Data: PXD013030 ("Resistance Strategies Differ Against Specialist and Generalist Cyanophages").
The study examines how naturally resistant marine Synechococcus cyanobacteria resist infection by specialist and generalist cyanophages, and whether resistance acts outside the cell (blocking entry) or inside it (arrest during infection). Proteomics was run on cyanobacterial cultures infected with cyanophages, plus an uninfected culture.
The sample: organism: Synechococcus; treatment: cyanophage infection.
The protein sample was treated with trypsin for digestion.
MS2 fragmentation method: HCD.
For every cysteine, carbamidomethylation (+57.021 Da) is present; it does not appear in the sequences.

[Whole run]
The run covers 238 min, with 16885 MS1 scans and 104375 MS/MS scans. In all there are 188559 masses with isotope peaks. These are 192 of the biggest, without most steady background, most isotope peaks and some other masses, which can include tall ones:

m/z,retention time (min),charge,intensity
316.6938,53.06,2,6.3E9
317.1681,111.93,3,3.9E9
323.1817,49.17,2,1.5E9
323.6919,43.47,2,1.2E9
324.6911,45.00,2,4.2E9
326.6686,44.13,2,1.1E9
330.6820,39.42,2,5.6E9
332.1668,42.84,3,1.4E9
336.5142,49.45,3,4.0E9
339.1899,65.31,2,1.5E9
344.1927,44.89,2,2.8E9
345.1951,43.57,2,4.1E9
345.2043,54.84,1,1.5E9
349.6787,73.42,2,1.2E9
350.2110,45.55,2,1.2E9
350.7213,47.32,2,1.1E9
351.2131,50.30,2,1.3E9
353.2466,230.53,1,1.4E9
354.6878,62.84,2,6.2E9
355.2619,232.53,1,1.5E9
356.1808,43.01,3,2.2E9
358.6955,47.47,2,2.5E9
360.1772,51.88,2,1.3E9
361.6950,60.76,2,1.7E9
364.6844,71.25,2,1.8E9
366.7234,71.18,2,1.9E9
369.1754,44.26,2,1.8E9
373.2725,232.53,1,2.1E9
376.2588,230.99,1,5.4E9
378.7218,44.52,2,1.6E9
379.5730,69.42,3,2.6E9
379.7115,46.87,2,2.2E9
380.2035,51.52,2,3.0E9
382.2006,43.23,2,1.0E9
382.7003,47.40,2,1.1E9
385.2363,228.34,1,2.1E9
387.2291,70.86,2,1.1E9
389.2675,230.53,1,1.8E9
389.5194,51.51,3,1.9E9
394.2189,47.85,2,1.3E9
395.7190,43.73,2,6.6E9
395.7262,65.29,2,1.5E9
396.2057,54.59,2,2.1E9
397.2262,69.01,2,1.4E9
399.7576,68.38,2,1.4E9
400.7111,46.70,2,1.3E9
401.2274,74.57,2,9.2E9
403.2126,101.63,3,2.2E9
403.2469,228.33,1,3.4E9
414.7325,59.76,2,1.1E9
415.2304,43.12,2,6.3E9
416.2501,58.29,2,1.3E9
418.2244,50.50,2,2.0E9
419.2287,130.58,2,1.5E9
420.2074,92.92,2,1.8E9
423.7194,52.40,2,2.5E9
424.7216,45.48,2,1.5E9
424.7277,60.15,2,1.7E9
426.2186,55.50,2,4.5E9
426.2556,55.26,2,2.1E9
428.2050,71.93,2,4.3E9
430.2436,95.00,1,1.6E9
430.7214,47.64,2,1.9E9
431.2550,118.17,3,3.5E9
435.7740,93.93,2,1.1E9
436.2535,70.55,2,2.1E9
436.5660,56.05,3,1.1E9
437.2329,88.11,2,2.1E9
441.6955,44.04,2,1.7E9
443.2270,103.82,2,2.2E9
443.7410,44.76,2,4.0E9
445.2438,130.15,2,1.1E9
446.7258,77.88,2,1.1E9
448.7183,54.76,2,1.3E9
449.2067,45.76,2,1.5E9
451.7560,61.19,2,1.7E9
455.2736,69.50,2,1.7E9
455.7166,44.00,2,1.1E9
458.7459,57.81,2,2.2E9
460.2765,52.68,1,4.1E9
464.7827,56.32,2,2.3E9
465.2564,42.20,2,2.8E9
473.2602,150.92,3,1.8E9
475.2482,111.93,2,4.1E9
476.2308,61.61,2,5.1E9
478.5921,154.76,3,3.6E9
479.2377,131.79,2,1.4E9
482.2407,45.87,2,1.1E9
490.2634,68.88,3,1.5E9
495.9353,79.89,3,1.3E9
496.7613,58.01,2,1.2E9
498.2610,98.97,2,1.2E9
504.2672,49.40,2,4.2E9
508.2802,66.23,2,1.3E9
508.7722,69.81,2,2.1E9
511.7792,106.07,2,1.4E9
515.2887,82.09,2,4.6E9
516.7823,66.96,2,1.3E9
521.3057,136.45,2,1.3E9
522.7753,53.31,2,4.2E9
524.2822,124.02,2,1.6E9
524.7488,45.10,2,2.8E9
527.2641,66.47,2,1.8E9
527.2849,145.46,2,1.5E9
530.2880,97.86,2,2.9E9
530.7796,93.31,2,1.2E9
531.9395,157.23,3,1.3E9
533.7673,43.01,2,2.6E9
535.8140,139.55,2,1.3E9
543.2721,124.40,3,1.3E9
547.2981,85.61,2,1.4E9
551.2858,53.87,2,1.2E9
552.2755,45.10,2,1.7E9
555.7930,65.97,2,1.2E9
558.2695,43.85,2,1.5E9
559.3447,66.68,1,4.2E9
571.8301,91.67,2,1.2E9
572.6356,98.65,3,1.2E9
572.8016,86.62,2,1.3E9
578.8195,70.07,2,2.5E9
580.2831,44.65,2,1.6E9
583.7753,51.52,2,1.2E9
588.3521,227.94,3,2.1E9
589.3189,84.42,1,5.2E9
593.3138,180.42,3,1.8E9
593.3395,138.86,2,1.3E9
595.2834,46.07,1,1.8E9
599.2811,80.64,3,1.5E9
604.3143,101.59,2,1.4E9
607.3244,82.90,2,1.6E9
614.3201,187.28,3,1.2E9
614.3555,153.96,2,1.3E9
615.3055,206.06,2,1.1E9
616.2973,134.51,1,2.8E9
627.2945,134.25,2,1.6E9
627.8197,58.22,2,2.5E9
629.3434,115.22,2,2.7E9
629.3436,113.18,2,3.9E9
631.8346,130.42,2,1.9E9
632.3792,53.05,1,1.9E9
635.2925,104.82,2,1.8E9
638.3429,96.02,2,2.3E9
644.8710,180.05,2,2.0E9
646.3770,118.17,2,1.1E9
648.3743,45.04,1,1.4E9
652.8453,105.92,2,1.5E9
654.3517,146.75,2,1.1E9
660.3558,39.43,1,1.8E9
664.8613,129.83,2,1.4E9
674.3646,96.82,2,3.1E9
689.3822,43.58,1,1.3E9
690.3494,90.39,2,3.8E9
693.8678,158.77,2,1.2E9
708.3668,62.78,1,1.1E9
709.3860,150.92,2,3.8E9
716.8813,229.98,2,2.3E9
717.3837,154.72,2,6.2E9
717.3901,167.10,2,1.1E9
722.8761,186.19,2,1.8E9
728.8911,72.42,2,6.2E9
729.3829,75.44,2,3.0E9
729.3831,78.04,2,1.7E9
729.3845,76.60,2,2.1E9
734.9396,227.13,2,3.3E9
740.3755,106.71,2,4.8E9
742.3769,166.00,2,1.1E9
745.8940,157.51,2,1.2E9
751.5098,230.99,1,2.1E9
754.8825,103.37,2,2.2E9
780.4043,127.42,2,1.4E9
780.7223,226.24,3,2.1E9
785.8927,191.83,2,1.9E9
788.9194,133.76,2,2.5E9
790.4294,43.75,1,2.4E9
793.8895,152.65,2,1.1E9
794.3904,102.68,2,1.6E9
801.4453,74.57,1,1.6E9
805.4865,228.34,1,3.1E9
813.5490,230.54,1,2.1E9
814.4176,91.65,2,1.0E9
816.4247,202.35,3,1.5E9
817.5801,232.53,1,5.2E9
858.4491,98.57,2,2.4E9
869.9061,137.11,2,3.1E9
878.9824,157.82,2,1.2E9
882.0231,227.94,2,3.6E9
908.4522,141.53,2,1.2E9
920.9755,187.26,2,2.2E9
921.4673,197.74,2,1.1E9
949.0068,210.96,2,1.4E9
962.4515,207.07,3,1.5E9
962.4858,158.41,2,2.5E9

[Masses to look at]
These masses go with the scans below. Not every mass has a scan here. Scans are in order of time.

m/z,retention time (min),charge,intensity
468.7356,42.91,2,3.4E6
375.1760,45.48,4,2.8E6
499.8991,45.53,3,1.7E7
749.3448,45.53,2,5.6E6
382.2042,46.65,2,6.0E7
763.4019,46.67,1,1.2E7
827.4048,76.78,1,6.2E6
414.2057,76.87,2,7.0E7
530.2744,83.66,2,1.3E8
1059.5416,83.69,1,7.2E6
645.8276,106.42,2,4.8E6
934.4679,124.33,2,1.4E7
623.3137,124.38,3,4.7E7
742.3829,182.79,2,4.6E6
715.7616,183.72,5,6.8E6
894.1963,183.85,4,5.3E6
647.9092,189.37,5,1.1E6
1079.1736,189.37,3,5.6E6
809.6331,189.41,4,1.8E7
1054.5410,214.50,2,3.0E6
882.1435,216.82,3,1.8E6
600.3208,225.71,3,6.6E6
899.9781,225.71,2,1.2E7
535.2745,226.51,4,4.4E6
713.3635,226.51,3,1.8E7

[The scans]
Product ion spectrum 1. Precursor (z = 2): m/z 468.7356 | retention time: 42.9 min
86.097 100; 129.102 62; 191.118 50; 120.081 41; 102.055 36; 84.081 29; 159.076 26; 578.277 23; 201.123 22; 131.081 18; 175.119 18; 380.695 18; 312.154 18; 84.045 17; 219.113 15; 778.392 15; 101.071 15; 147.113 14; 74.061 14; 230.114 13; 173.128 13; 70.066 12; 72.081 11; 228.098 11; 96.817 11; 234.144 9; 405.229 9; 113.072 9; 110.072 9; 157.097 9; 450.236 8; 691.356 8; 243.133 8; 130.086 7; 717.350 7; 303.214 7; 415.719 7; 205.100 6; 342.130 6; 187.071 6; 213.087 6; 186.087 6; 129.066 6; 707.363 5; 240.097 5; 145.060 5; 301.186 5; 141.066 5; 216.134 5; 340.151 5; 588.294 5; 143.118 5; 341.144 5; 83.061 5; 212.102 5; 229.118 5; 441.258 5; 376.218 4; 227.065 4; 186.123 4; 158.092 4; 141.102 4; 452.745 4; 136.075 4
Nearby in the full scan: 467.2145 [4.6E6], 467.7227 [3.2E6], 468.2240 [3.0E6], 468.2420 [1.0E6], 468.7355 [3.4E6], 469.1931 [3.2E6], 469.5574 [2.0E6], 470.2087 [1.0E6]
Top hit: TGSIGDTGTK 0.85
Peak identities:
- 147.113: y1
- 578.277: y6
- 691.356: y7
- 778.392: y8
- 159.076: b2
- 129.102: y1-18
- 130.086: y1-17
- 380.695: y8-18^2+
- 141.066: b2-18
- 228.098: b3-18
- 74.061: a1
- 131.081: a2
- 84.081: imm. K-17
- 86.097: imm. L/I

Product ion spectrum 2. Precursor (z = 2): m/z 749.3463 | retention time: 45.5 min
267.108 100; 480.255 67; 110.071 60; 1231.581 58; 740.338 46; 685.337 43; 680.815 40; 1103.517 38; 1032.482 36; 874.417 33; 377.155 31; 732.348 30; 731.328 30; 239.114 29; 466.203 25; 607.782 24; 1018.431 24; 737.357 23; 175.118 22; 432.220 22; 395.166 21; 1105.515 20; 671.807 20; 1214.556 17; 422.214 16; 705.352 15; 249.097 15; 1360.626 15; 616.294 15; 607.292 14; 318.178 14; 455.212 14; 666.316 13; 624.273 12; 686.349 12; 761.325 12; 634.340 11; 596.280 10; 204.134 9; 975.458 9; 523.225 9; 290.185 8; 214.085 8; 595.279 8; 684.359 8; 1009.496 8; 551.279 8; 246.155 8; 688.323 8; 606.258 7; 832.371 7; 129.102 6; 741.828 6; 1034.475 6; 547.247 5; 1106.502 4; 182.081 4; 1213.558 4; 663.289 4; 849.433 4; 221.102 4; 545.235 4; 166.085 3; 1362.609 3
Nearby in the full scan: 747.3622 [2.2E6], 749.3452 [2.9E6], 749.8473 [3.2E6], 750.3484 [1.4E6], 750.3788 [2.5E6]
Top hit: HEQAGTHAADAYAR 0.99
Peak identities:
- 175.118: y1
- 246.155: y2
- 480.255: y4
- 595.279: y5
- 666.316: y6
- 737.357: y7
- 874.417: y8
- 975.458: y9
- 1032.482: y10
- 1103.517: y11
- 1231.581: y12
- 616.294: y12^2+
- 1360.626: y13
- 680.815: y13^2+
- 267.108: b2
- 395.166: b3
- 466.203: b4
- 523.225: b5
- 624.273: b6
- 761.325: b7
- 832.371: b8
- 1018.431: b10
- 545.235: b11^2+
- 1213.558: y12-18
- 1214.556: y12-17
- 607.292: y12-18^2+
- 607.782: y12-17^2+
- 671.807: y13-18^2+
- 249.097: b2-18
- 377.155: b3-18
- 606.258: b6-18
- 239.114: a2
- 596.280: a6
- 740.338: p-18^2+
- 110.071: imm. H

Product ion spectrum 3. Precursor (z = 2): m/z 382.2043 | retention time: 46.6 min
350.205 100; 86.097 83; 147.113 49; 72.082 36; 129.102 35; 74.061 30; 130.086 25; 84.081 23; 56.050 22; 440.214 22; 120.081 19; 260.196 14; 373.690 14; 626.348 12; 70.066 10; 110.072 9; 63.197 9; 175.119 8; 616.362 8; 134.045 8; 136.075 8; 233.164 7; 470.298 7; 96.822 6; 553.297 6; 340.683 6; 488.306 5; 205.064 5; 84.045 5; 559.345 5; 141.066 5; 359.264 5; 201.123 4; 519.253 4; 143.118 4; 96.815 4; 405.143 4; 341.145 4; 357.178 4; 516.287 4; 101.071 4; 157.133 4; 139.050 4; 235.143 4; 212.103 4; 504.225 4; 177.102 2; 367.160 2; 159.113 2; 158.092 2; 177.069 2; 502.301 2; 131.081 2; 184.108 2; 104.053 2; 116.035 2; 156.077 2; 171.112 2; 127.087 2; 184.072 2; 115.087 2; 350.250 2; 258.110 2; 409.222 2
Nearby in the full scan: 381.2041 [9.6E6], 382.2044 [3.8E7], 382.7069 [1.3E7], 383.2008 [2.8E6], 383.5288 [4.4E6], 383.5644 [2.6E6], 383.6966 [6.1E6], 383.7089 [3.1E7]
Top hit: M[Oxidation]GAEVIK 0.99
Peak identities:
- 147.113: y1
- 260.196: y2
- 359.264: y3
- 488.306: y4
- 559.345: y5
- 616.362: y6
- 205.064: b2
- 405.143: b4
- 129.102: y1-18
- 130.086: y1-17
- 470.298: y4-18
- 141.066: b2-64
- 212.103: b3-64
- 341.145: b4-64
- 440.214: b5-64
- 553.297: b6-64
- 177.069: a2
- 350.205: p-64^2+
- 373.690: p-17^2+
- 258.110: int(GAE)
- 357.178: int(GAEV)
- 72.082: imm. V
- 84.045: imm. E-18
- 84.081: imm. K-17
- 86.097: imm. L/I
- 104.053: imm. M

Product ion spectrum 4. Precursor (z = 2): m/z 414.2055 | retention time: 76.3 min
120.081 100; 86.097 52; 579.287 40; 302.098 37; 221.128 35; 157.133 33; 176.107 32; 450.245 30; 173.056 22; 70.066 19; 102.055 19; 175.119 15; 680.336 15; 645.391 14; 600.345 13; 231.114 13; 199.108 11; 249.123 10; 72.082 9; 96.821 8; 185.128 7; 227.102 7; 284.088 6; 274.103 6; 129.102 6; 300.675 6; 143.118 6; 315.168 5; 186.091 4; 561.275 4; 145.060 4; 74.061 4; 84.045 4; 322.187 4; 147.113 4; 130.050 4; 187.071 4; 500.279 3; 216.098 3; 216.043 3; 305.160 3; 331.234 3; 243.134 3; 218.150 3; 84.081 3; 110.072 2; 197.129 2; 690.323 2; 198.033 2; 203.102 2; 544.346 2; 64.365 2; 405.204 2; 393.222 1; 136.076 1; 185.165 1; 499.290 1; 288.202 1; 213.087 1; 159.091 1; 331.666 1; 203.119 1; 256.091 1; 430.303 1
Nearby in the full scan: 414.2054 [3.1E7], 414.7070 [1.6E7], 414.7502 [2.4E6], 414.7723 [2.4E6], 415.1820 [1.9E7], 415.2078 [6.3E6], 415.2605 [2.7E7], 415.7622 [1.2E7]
Top hit: FTEGAFR 0.99
Peak identities:
- 175.119: y1
- 322.187: y2
- 393.222: y3
- 450.245: y4
- 579.287: y5
- 680.336: y6
- 249.123: b2
- 305.160: y2-17
- 561.275: y5-18
- 331.666: y6-18^2+
- 231.114: b2-18
- 221.128: a2
- 405.204: p-18^2+
- 187.071: int(EG)
- 74.061: imm. T
- 84.045: imm. E-18
- 102.055: imm. E
- 120.081: imm. F

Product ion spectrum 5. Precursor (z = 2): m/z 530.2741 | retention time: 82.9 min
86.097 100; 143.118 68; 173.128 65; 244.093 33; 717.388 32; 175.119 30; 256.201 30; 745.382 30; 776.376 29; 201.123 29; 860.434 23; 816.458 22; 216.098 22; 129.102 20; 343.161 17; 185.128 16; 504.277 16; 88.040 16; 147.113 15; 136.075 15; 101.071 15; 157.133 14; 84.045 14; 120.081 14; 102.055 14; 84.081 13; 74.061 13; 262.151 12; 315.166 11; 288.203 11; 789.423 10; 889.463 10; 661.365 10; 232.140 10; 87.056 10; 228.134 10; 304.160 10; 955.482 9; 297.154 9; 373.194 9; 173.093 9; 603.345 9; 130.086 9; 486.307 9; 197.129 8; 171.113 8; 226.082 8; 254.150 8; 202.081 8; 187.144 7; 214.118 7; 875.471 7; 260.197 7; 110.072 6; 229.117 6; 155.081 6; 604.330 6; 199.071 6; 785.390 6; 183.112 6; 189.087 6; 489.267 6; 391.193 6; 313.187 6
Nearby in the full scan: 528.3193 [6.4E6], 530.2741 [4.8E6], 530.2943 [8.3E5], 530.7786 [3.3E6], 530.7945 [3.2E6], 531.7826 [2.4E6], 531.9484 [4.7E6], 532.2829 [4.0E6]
Top hit: NEVNVLESR 0.99
Peak identities:
- 175.119: y1
- 262.151: y2
- 391.193: y3
- 504.277: y4
- 603.345: y5
- 717.388: y6
- 816.458: y7
- 244.093: b2
- 343.161: b3
- 226.082: b2-18
- 87.056: a1
- 216.098: a2
- 315.166: a3
- 313.187: int(VNV)
- 84.045: imm. E-18
- 86.097: imm. L/I
- 102.055: imm. E

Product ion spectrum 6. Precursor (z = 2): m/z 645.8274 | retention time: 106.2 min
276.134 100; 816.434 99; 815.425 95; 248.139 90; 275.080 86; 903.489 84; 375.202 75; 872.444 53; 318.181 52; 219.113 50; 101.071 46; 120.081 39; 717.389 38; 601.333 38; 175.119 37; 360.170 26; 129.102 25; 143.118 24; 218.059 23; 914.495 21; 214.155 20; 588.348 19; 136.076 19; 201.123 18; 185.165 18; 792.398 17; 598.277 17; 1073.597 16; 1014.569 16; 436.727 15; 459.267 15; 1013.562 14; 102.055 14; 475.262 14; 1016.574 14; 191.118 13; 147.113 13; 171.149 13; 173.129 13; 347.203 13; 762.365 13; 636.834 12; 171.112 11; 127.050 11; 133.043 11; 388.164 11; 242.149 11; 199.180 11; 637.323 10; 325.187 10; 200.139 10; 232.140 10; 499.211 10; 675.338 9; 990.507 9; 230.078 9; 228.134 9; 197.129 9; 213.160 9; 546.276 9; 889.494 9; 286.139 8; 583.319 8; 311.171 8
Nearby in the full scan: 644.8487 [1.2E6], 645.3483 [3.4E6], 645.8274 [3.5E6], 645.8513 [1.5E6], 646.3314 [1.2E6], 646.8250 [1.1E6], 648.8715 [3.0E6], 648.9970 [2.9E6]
Top hit: CGGLSVELQTAR 0.99
Peak identities:
- 175.119: y1
- 347.203: y3
- 475.262: y4
- 588.348: y5
- 717.389: y6
- 903.489: y8
- 1016.574: y9
- 1073.597: y10
- 218.059: b2
- 275.080: b3
- 388.164: b4
- 133.043: a1
- 360.170: a4
- 228.134: int(GGL)
- 101.071: imm. Q
- 102.055: imm. E

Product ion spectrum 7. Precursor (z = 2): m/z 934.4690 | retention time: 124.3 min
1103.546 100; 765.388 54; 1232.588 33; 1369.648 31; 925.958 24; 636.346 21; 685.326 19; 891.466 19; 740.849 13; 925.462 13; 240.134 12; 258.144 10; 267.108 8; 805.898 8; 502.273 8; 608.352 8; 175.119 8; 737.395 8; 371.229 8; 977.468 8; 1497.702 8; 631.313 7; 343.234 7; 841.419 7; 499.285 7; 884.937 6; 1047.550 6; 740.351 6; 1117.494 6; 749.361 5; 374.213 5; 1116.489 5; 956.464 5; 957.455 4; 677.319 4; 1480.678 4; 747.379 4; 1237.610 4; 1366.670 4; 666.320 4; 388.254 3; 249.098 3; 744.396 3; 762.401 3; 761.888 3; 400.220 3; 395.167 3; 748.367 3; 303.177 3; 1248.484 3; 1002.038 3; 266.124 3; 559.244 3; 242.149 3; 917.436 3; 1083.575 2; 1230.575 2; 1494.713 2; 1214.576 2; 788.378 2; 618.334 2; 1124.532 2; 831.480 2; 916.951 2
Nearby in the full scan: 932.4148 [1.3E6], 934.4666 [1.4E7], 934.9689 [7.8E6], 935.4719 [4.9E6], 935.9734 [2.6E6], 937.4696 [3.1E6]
Top hit: VSALQHEPDFIEQAQR 0.99
Peak identities:
- 175.119: y1
- 303.177: y2
- 374.213: y3
- 502.273: y4
- 631.313: y5
- 744.396: y6
- 891.466: y7
- 1103.546: y9
- 1232.588: y10
- 1369.648: y11
- 685.326: y11^2+
- 1497.702: y12
- 749.361: y12^2+
- 805.898: y13^2+
- 841.419: y14^2+
- 884.937: y15^2+
- 258.144: b3
- 371.229: b4
- 499.285: b5
- 636.346: b6
- 765.388: b7
- 977.468: b9
- 1124.532: b10
- 1237.610: b11
- 1366.670: b12
- 1494.713: b13
- 1214.576: y10-18
- 1480.678: y12-17
- 740.351: y12-18^2+
- 740.849: y12-17^2+
- 240.134: b3-18
- 618.334: b6-18
- 747.379: b7-18
- 748.367: b7-17
- 343.234: a4
- 608.352: a6
- 737.395: a7
- 925.462: p-18^2+
- 925.958: p-17^2+
- 242.149: int(LQ)
- 249.098: int(HE-18)
- 266.124: int(QH)
- 267.108: int(HE)
- 395.167: int(QHE)
- 400.220: int(SALQ)

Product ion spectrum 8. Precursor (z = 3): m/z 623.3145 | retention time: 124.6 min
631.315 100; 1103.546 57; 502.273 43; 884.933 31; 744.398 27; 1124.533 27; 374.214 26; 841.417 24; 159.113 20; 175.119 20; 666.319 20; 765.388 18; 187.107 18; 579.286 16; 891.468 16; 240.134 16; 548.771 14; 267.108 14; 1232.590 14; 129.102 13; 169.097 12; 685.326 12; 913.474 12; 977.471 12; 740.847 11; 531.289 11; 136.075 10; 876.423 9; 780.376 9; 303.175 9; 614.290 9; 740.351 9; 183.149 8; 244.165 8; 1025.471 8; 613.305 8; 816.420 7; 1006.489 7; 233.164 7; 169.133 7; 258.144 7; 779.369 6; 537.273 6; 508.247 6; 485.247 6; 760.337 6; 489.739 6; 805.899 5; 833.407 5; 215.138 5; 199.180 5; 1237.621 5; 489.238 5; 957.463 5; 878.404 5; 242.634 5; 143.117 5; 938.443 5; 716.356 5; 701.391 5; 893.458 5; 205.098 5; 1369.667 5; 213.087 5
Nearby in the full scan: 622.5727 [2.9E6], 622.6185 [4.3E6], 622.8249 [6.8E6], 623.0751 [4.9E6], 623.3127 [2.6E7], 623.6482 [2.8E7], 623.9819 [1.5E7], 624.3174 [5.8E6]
Same neutral mass as scan 7, at another charge and at about the same time. Recurring here: that scan's y6, y7, y9, y10, y11^2+, y13^2+, y14^2+ and y15^2+.
Top hit: VSALQHEPDFIEQAQR 0.99
Peak identities:
- 175.119: y1
- 303.175: y2
- 374.214: y3
- 502.273: y4
- 631.315: y5
- 744.398: y6
- 891.468: y7
- 1006.489: y8
- 1103.546: y9
- 1232.590: y10
- 685.326: y11^2+
- 805.899: y13^2+
- 841.417: y14^2+
- 884.933: y15^2+
- 187.107: b2
- 258.144: b3
- 765.388: b7
- 977.471: b9
- 489.238: b9^2+
- 1124.533: b10
- 1237.621: b11
- 485.247: y4-17
- 613.305: y5-18
- 614.290: y5-17
- 740.351: y12-18^2+
- 740.847: y12-17^2+
- 876.423: y15-17^2+
- 169.097: b2-18
- 240.134: b3-18
- 159.113: a2
- 213.087: int(PD)
- 267.108: int(HE)
- 508.247: int(LQHE)
- 489.739: b9^2+ M+1

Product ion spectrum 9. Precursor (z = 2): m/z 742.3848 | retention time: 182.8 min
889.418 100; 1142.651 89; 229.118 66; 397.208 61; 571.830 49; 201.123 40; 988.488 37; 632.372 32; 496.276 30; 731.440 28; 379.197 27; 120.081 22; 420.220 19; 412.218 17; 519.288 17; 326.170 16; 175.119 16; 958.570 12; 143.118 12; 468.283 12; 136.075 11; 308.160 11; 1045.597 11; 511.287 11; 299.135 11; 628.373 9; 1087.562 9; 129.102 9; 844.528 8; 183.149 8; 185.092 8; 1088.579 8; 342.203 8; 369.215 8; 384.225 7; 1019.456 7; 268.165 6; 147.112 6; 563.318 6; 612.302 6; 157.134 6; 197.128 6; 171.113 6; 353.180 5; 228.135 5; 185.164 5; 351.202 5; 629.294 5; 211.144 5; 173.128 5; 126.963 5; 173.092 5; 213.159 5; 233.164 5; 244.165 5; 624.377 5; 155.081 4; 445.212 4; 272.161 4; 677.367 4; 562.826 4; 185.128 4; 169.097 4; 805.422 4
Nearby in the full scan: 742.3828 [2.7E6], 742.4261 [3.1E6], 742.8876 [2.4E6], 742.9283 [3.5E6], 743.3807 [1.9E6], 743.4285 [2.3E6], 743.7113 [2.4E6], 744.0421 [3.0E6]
Top hit: [Gln->pyro-Glu]-QITAVVPYYGYAR 0.99
Peak identities:
- 175.119: y1
- 889.418: y7
- 445.212: y7^2+
- 988.488: y8
- 1087.562: y9
- 326.170: b3
- 397.208: b4
- 496.276: b5
- 308.160: b3-18
- 379.197: b4-18
- 197.128: a2
- 369.215: a4
- 468.283: a5
- 272.161: int(TAV)
- 136.075: imm. Y

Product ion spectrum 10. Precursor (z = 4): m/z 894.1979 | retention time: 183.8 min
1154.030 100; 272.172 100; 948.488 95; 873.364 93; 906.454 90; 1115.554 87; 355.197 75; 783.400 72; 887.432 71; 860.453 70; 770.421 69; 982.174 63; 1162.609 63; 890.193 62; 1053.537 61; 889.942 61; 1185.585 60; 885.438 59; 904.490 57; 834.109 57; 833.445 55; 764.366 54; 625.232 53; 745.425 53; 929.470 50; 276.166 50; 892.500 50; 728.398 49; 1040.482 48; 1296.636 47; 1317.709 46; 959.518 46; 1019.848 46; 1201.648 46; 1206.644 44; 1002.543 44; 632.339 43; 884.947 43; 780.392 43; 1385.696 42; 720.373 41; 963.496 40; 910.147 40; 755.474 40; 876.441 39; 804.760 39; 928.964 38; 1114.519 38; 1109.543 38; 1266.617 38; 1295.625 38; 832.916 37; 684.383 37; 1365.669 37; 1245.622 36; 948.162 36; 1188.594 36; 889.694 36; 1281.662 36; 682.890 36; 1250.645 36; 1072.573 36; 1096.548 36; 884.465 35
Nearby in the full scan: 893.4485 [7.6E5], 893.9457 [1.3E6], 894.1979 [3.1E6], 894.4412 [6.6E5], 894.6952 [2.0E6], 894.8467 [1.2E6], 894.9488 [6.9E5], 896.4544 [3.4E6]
Top hit: VEGETNTDDLSPATHATTRPDIPLHALAMLETR picked at isotope +1 0.90
Peak identities:
- 276.166: y2
- 720.373: y6
- 833.445: y7
- 904.490: y8
- 682.890: y12^2+
- 1206.644: y22^2+
- 804.760: y22^3+
- 948.162: y26^3+
- 1019.848: y28^3+
- 1053.537: y29^3+
- 1096.548: y30^3+
- 1115.554: y31^3+
- 1266.617: b24^2+
- 959.518: y17-17^2+
- 889.694: p-17^4+
- 889.942: p-17^4+ M+1
- 890.193: p-17^4+ M+2
- 948.488: y26^3+ M+1

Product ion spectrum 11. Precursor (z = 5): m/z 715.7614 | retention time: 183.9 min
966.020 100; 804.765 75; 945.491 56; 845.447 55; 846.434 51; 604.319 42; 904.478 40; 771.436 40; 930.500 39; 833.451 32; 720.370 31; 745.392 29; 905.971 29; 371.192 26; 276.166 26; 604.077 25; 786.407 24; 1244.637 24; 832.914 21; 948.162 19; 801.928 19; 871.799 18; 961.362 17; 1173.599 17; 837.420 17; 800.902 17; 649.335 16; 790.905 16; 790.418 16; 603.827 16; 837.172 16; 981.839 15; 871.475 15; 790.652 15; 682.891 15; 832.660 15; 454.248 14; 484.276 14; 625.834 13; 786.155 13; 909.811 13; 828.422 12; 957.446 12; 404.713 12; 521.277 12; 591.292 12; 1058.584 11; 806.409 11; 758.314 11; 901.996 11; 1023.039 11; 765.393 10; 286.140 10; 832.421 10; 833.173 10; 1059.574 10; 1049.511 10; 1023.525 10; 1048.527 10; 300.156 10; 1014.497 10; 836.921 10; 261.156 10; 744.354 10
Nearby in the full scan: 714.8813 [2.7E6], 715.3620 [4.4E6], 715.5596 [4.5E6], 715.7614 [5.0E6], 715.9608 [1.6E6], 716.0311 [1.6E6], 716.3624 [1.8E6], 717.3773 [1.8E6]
Top hit: VEGETNTDDLSPATHATTRPDIPLHALAMLETR picked at isotope +2 0.90
Peak identities:
- 276.166: y2
- 649.335: y5
- 720.370: y6
- 833.451: y7
- 904.478: y8
- 521.277: y9^2+
- 682.891: y12^2+
- 804.765: y22^3+
- 871.475: y24^3+
- 909.811: y25^3+
- 948.162: y26^3+
- 981.839: y27^3+
- 286.140: b3
- 961.362: b9
- 1023.525: y9-18

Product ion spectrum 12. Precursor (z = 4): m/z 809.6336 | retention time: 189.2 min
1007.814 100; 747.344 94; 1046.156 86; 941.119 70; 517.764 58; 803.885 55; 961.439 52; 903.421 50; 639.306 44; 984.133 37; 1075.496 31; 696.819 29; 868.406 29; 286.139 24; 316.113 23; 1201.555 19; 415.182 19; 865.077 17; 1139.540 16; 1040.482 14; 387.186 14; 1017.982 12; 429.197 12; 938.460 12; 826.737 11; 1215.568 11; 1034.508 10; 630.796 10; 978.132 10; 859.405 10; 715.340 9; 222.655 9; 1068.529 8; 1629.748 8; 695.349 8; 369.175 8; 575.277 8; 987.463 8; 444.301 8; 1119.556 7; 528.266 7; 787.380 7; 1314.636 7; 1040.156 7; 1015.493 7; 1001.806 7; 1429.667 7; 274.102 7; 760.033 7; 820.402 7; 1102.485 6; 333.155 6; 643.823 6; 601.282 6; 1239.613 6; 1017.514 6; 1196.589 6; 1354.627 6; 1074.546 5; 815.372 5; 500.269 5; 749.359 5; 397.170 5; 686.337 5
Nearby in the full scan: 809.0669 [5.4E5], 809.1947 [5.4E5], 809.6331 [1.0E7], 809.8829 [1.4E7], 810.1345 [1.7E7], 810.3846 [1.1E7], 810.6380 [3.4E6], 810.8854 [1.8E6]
Top hit: VDAELDDSLKDIDAEITDQDGTTESDRLR 0.99
Peak identities:
- 444.301: y3
- 222.655: y3^2+
- 517.764: y9^2+
- 575.277: y10^2+
- 639.306: y11^2+
- 696.819: y12^2+
- 747.344: y13^2+
- 803.885: y14^2+
- 868.406: y15^2+
- 961.439: y17^2+
- 1017.982: y18^2+
- 1075.496: y19^2+
- 1139.540: y20^2+
- 760.033: y20^3+
- 826.737: y22^3+
- 865.077: y23^3+
- 1354.627: y24^2+
- 903.421: y24^3+
- 941.119: y25^3+
- 984.133: y26^3+
- 1007.814: y27^3+
- 1046.156: y28^3+
- 286.139: b3
- 415.182: b4
- 528.266: b5
- 1201.555: b11
- 601.282: b11^2+
- 1314.636: b12
- 1429.667: b13
- 715.340: b13^2+
- 1629.748: b15
- 815.372: b15^2+
- 630.796: y11-17^2+
- 859.405: y15-18^2+
- 397.170: b4-18
- 1068.529: b10-18
- 387.186: a4
- 500.269: a5
- 274.102: int(DGT)
- 316.113: int(DAE)
- 429.197: int(DAEL)

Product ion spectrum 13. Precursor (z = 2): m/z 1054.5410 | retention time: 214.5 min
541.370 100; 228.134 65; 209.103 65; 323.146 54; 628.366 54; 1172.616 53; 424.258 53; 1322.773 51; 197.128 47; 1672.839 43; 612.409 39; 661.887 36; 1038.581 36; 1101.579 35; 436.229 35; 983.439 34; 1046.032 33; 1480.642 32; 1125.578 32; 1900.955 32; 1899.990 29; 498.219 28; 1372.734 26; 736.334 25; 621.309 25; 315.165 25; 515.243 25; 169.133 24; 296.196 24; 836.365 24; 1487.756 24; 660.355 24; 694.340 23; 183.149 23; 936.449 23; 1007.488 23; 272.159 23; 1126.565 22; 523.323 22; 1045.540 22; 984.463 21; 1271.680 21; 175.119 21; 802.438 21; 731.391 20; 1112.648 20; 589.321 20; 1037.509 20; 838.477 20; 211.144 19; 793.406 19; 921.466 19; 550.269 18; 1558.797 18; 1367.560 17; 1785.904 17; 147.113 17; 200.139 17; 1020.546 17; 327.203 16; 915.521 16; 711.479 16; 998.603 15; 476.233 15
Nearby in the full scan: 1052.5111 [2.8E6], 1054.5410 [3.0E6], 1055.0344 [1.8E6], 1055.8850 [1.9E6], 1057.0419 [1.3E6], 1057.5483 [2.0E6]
Top hit: AHNINADTVAGELAAALEAEK 0.90
Peak identities:
- 147.113: y1
- 476.233: y4
- 589.321: y5
- 660.355: y6
- 731.391: y7
- 802.438: y8
- 915.521: y9
- 1101.579: y11
- 1172.616: y12
- 1271.680: y13
- 1372.734: y14
- 1487.756: y15
- 1558.797: y16
- 1672.839: y17
- 1785.904: y18
- 209.103: b2
- 323.146: b3
- 436.229: b4
- 550.269: b5
- 621.309: b6
- 736.334: b7
- 936.449: b9
- 1007.488: b10
- 1045.540: p-18^2+
- 1046.032: p-17^2+
- 228.134: int(VAG)
- 272.159: int(TVA)
- 327.203: int(LAAA)

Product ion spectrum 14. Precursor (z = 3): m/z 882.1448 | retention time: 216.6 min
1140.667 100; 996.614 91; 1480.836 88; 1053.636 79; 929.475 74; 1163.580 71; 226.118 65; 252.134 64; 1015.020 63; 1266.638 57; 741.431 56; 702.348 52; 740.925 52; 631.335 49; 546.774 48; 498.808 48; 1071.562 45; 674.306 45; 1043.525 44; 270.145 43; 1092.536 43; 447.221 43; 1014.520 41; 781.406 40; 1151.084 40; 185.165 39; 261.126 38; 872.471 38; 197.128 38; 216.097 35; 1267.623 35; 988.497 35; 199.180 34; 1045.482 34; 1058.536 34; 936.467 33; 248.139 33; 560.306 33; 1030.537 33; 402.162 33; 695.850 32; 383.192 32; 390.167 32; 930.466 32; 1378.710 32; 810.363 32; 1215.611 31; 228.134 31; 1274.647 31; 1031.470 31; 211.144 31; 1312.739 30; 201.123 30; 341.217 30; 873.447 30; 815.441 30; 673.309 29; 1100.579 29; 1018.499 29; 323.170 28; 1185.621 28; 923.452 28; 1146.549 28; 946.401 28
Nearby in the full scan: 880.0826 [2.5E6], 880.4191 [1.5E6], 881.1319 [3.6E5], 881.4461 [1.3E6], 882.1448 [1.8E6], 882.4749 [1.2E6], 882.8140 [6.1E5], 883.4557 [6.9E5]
Top hit: M[Oxidation]LELQALNYAPATASGPLLQDVALK picked at isotope +1 0.90
Peak identities:
- 996.614: y9
- 498.808: y9^2+
- 1053.636: y10
- 1140.667: y11
- 1312.739: y13
- 1480.836: y15
- 740.925: y15^2+
- 261.126: b2
- 390.167: b3
- 702.348: b6
- 815.441: b7
- 929.475: b8
- 1092.536: b9
- 1163.580: b10
- 197.128: b2-64
- 1146.549: b10-17
- 216.097: int(ASG)
- 252.134: int(PAT-18)
- 270.145: int(PAT)
- 741.431: y15^2+ M+1

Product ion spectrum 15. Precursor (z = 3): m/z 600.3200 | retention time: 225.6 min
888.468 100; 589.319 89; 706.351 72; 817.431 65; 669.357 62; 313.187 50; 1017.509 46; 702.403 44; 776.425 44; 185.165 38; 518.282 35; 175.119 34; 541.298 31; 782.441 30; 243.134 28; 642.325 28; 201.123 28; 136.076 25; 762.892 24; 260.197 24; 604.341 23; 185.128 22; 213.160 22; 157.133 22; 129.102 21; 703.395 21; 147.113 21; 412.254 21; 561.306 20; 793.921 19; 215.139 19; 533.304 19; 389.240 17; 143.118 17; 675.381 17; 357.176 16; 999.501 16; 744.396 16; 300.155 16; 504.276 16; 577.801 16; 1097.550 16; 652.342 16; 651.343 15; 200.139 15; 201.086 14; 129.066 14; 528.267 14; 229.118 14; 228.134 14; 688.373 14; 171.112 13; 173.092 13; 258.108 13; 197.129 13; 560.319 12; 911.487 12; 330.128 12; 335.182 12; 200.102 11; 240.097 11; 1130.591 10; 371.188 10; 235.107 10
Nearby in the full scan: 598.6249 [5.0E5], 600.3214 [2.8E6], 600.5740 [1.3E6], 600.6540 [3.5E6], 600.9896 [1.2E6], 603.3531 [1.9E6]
Top hit: LAQVEQLEADLAEQ[Deamidated]LK 0.99
Peak identities:
- 147.113: y1
- 260.197: y2
- 389.240: y3
- 518.282: y4
- 589.319: y5
- 702.403: y6
- 817.431: y7
- 888.468: y8
- 1017.509: y9
- 1130.591: y10
- 185.128: b2
- 313.187: b3
- 412.254: b4
- 541.298: b5
- 669.357: b6
- 782.441: b7
- 911.487: b8
- 1097.550: b10
- 129.102: y1-18
- 999.501: y9-18
- 651.343: b6-18
- 157.133: a2
- 173.092: int(EA-28)
- 200.102: int(AQ)
- 200.139: int(QV-28)
- 201.086: int(EA)
- 201.123: int(VE-28)
- 215.139: int(LE-28)
- 228.134: int(QV)
- 229.118: int(VE)
- 240.097: int(EQ-18)
- 243.134: int(LE)
- 258.108: int(EQ)
- 300.155: int(ADL)
- 330.128: int(AEQ[Deamidated])
- 357.176: int(QVE)

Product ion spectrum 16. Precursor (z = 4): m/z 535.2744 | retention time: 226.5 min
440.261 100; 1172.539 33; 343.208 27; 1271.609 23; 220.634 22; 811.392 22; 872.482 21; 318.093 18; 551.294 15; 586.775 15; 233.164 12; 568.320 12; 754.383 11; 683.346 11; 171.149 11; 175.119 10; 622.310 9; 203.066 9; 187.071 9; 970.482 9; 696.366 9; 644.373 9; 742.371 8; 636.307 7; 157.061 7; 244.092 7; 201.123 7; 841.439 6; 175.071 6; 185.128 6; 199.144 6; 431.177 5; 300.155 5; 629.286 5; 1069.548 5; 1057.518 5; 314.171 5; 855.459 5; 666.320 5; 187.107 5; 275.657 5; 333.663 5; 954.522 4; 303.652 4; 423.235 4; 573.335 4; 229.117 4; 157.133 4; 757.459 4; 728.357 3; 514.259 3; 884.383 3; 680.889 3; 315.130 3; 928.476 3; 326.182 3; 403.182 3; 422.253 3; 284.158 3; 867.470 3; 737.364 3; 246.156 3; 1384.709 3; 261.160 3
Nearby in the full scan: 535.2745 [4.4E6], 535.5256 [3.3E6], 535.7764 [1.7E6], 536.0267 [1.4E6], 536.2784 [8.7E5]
Top hit: SDDLLDRLEDVLADQPPAR 0.99
Peak identities:
- 175.119: y1
- 246.156: y2
- 343.208: y3
- 440.261: y4
- 220.634: y4^2+
- 568.320: y5
- 683.346: y6
- 754.383: y7
- 867.470: y8
- 203.066: b2
- 318.093: b3
- 431.177: b4
- 928.476: b8
- 1057.518: b9
- 1172.539: b10
- 586.775: b10^2+
- 1271.609: b11
- 636.307: b11^2+
- 326.182: y3-17
- 422.253: y4-18
- 423.235: y4-17
- 551.294: y5-17
- 666.320: y6-17
- 333.663: y6-17^2+
- 737.364: y7-17
- 175.071: a2
- 403.182: a4
- 157.133: int(LA-28)
- 185.128: int(LA)
- 187.071: int(AD)
- 201.123: int(DL-28)
- 229.117: int(DL)
- 244.092: int(DQ)
- 300.155: int(LAD)
- 315.130: int(ADQ)
- 514.259: int(DRLE)
Probable second peptide in the scan: VVDLAEVVAR (2+, m/z 535.81): b2 199.144, b3 314.171, y5 573.335, y6 644.373, y7 757.459, y8 872.482

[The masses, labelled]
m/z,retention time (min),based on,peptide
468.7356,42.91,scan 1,TGSIGDTGTK
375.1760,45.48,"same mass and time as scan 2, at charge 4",HEQAGTHAADAYAR
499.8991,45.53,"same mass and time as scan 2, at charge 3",HEQAGTHAADAYAR
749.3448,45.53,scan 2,HEQAGTHAADAYAR
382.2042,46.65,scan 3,M[Oxidation]GAEVIK
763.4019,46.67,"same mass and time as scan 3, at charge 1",M[Oxidation]GAEVIK
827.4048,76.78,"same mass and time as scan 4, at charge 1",FTEGAFR
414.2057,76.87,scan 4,FTEGAFR
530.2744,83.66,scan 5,NEVNVLESR
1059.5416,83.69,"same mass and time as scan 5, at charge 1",NEVNVLESR
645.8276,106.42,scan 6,CGGLSVELQTAR
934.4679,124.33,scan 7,VSALQHEPDFIEQAQR
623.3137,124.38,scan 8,VSALQHEPDFIEQAQR
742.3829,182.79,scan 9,[Gln->pyro-Glu]-QITAVVPYYGYAR
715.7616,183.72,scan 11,VEGETNTDDLSPATHATTRPDIPLHALAMLETR picked at isotope +2
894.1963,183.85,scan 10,VEGETNTDDLSPATHATTRPDIPLHALAMLETR picked at isotope +1
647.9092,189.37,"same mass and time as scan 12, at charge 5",VDAELDDSLKDIDAEITDQDGTTESDRLR
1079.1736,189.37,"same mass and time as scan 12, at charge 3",VDAELDDSLKDIDAEITDQDGTTESDRLR
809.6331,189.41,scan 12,VDAELDDSLKDIDAEITDQDGTTESDRLR
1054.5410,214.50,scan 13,AHNINADTVAGELAAALEAEK
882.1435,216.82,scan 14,M[Oxidation]LELQALNYAPATASGPLLQDVALK picked at isotope +1
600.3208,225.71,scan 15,LAQVEQLEADLAEQ[Deamidated]LK
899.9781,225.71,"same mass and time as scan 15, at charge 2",LAQVEQLEADLAEQ[Deamidated]LK
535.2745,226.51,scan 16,SDDLLDRLEDVLADQPPAR
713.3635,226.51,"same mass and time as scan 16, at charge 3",SDDLLDRLEDVLADQPPAR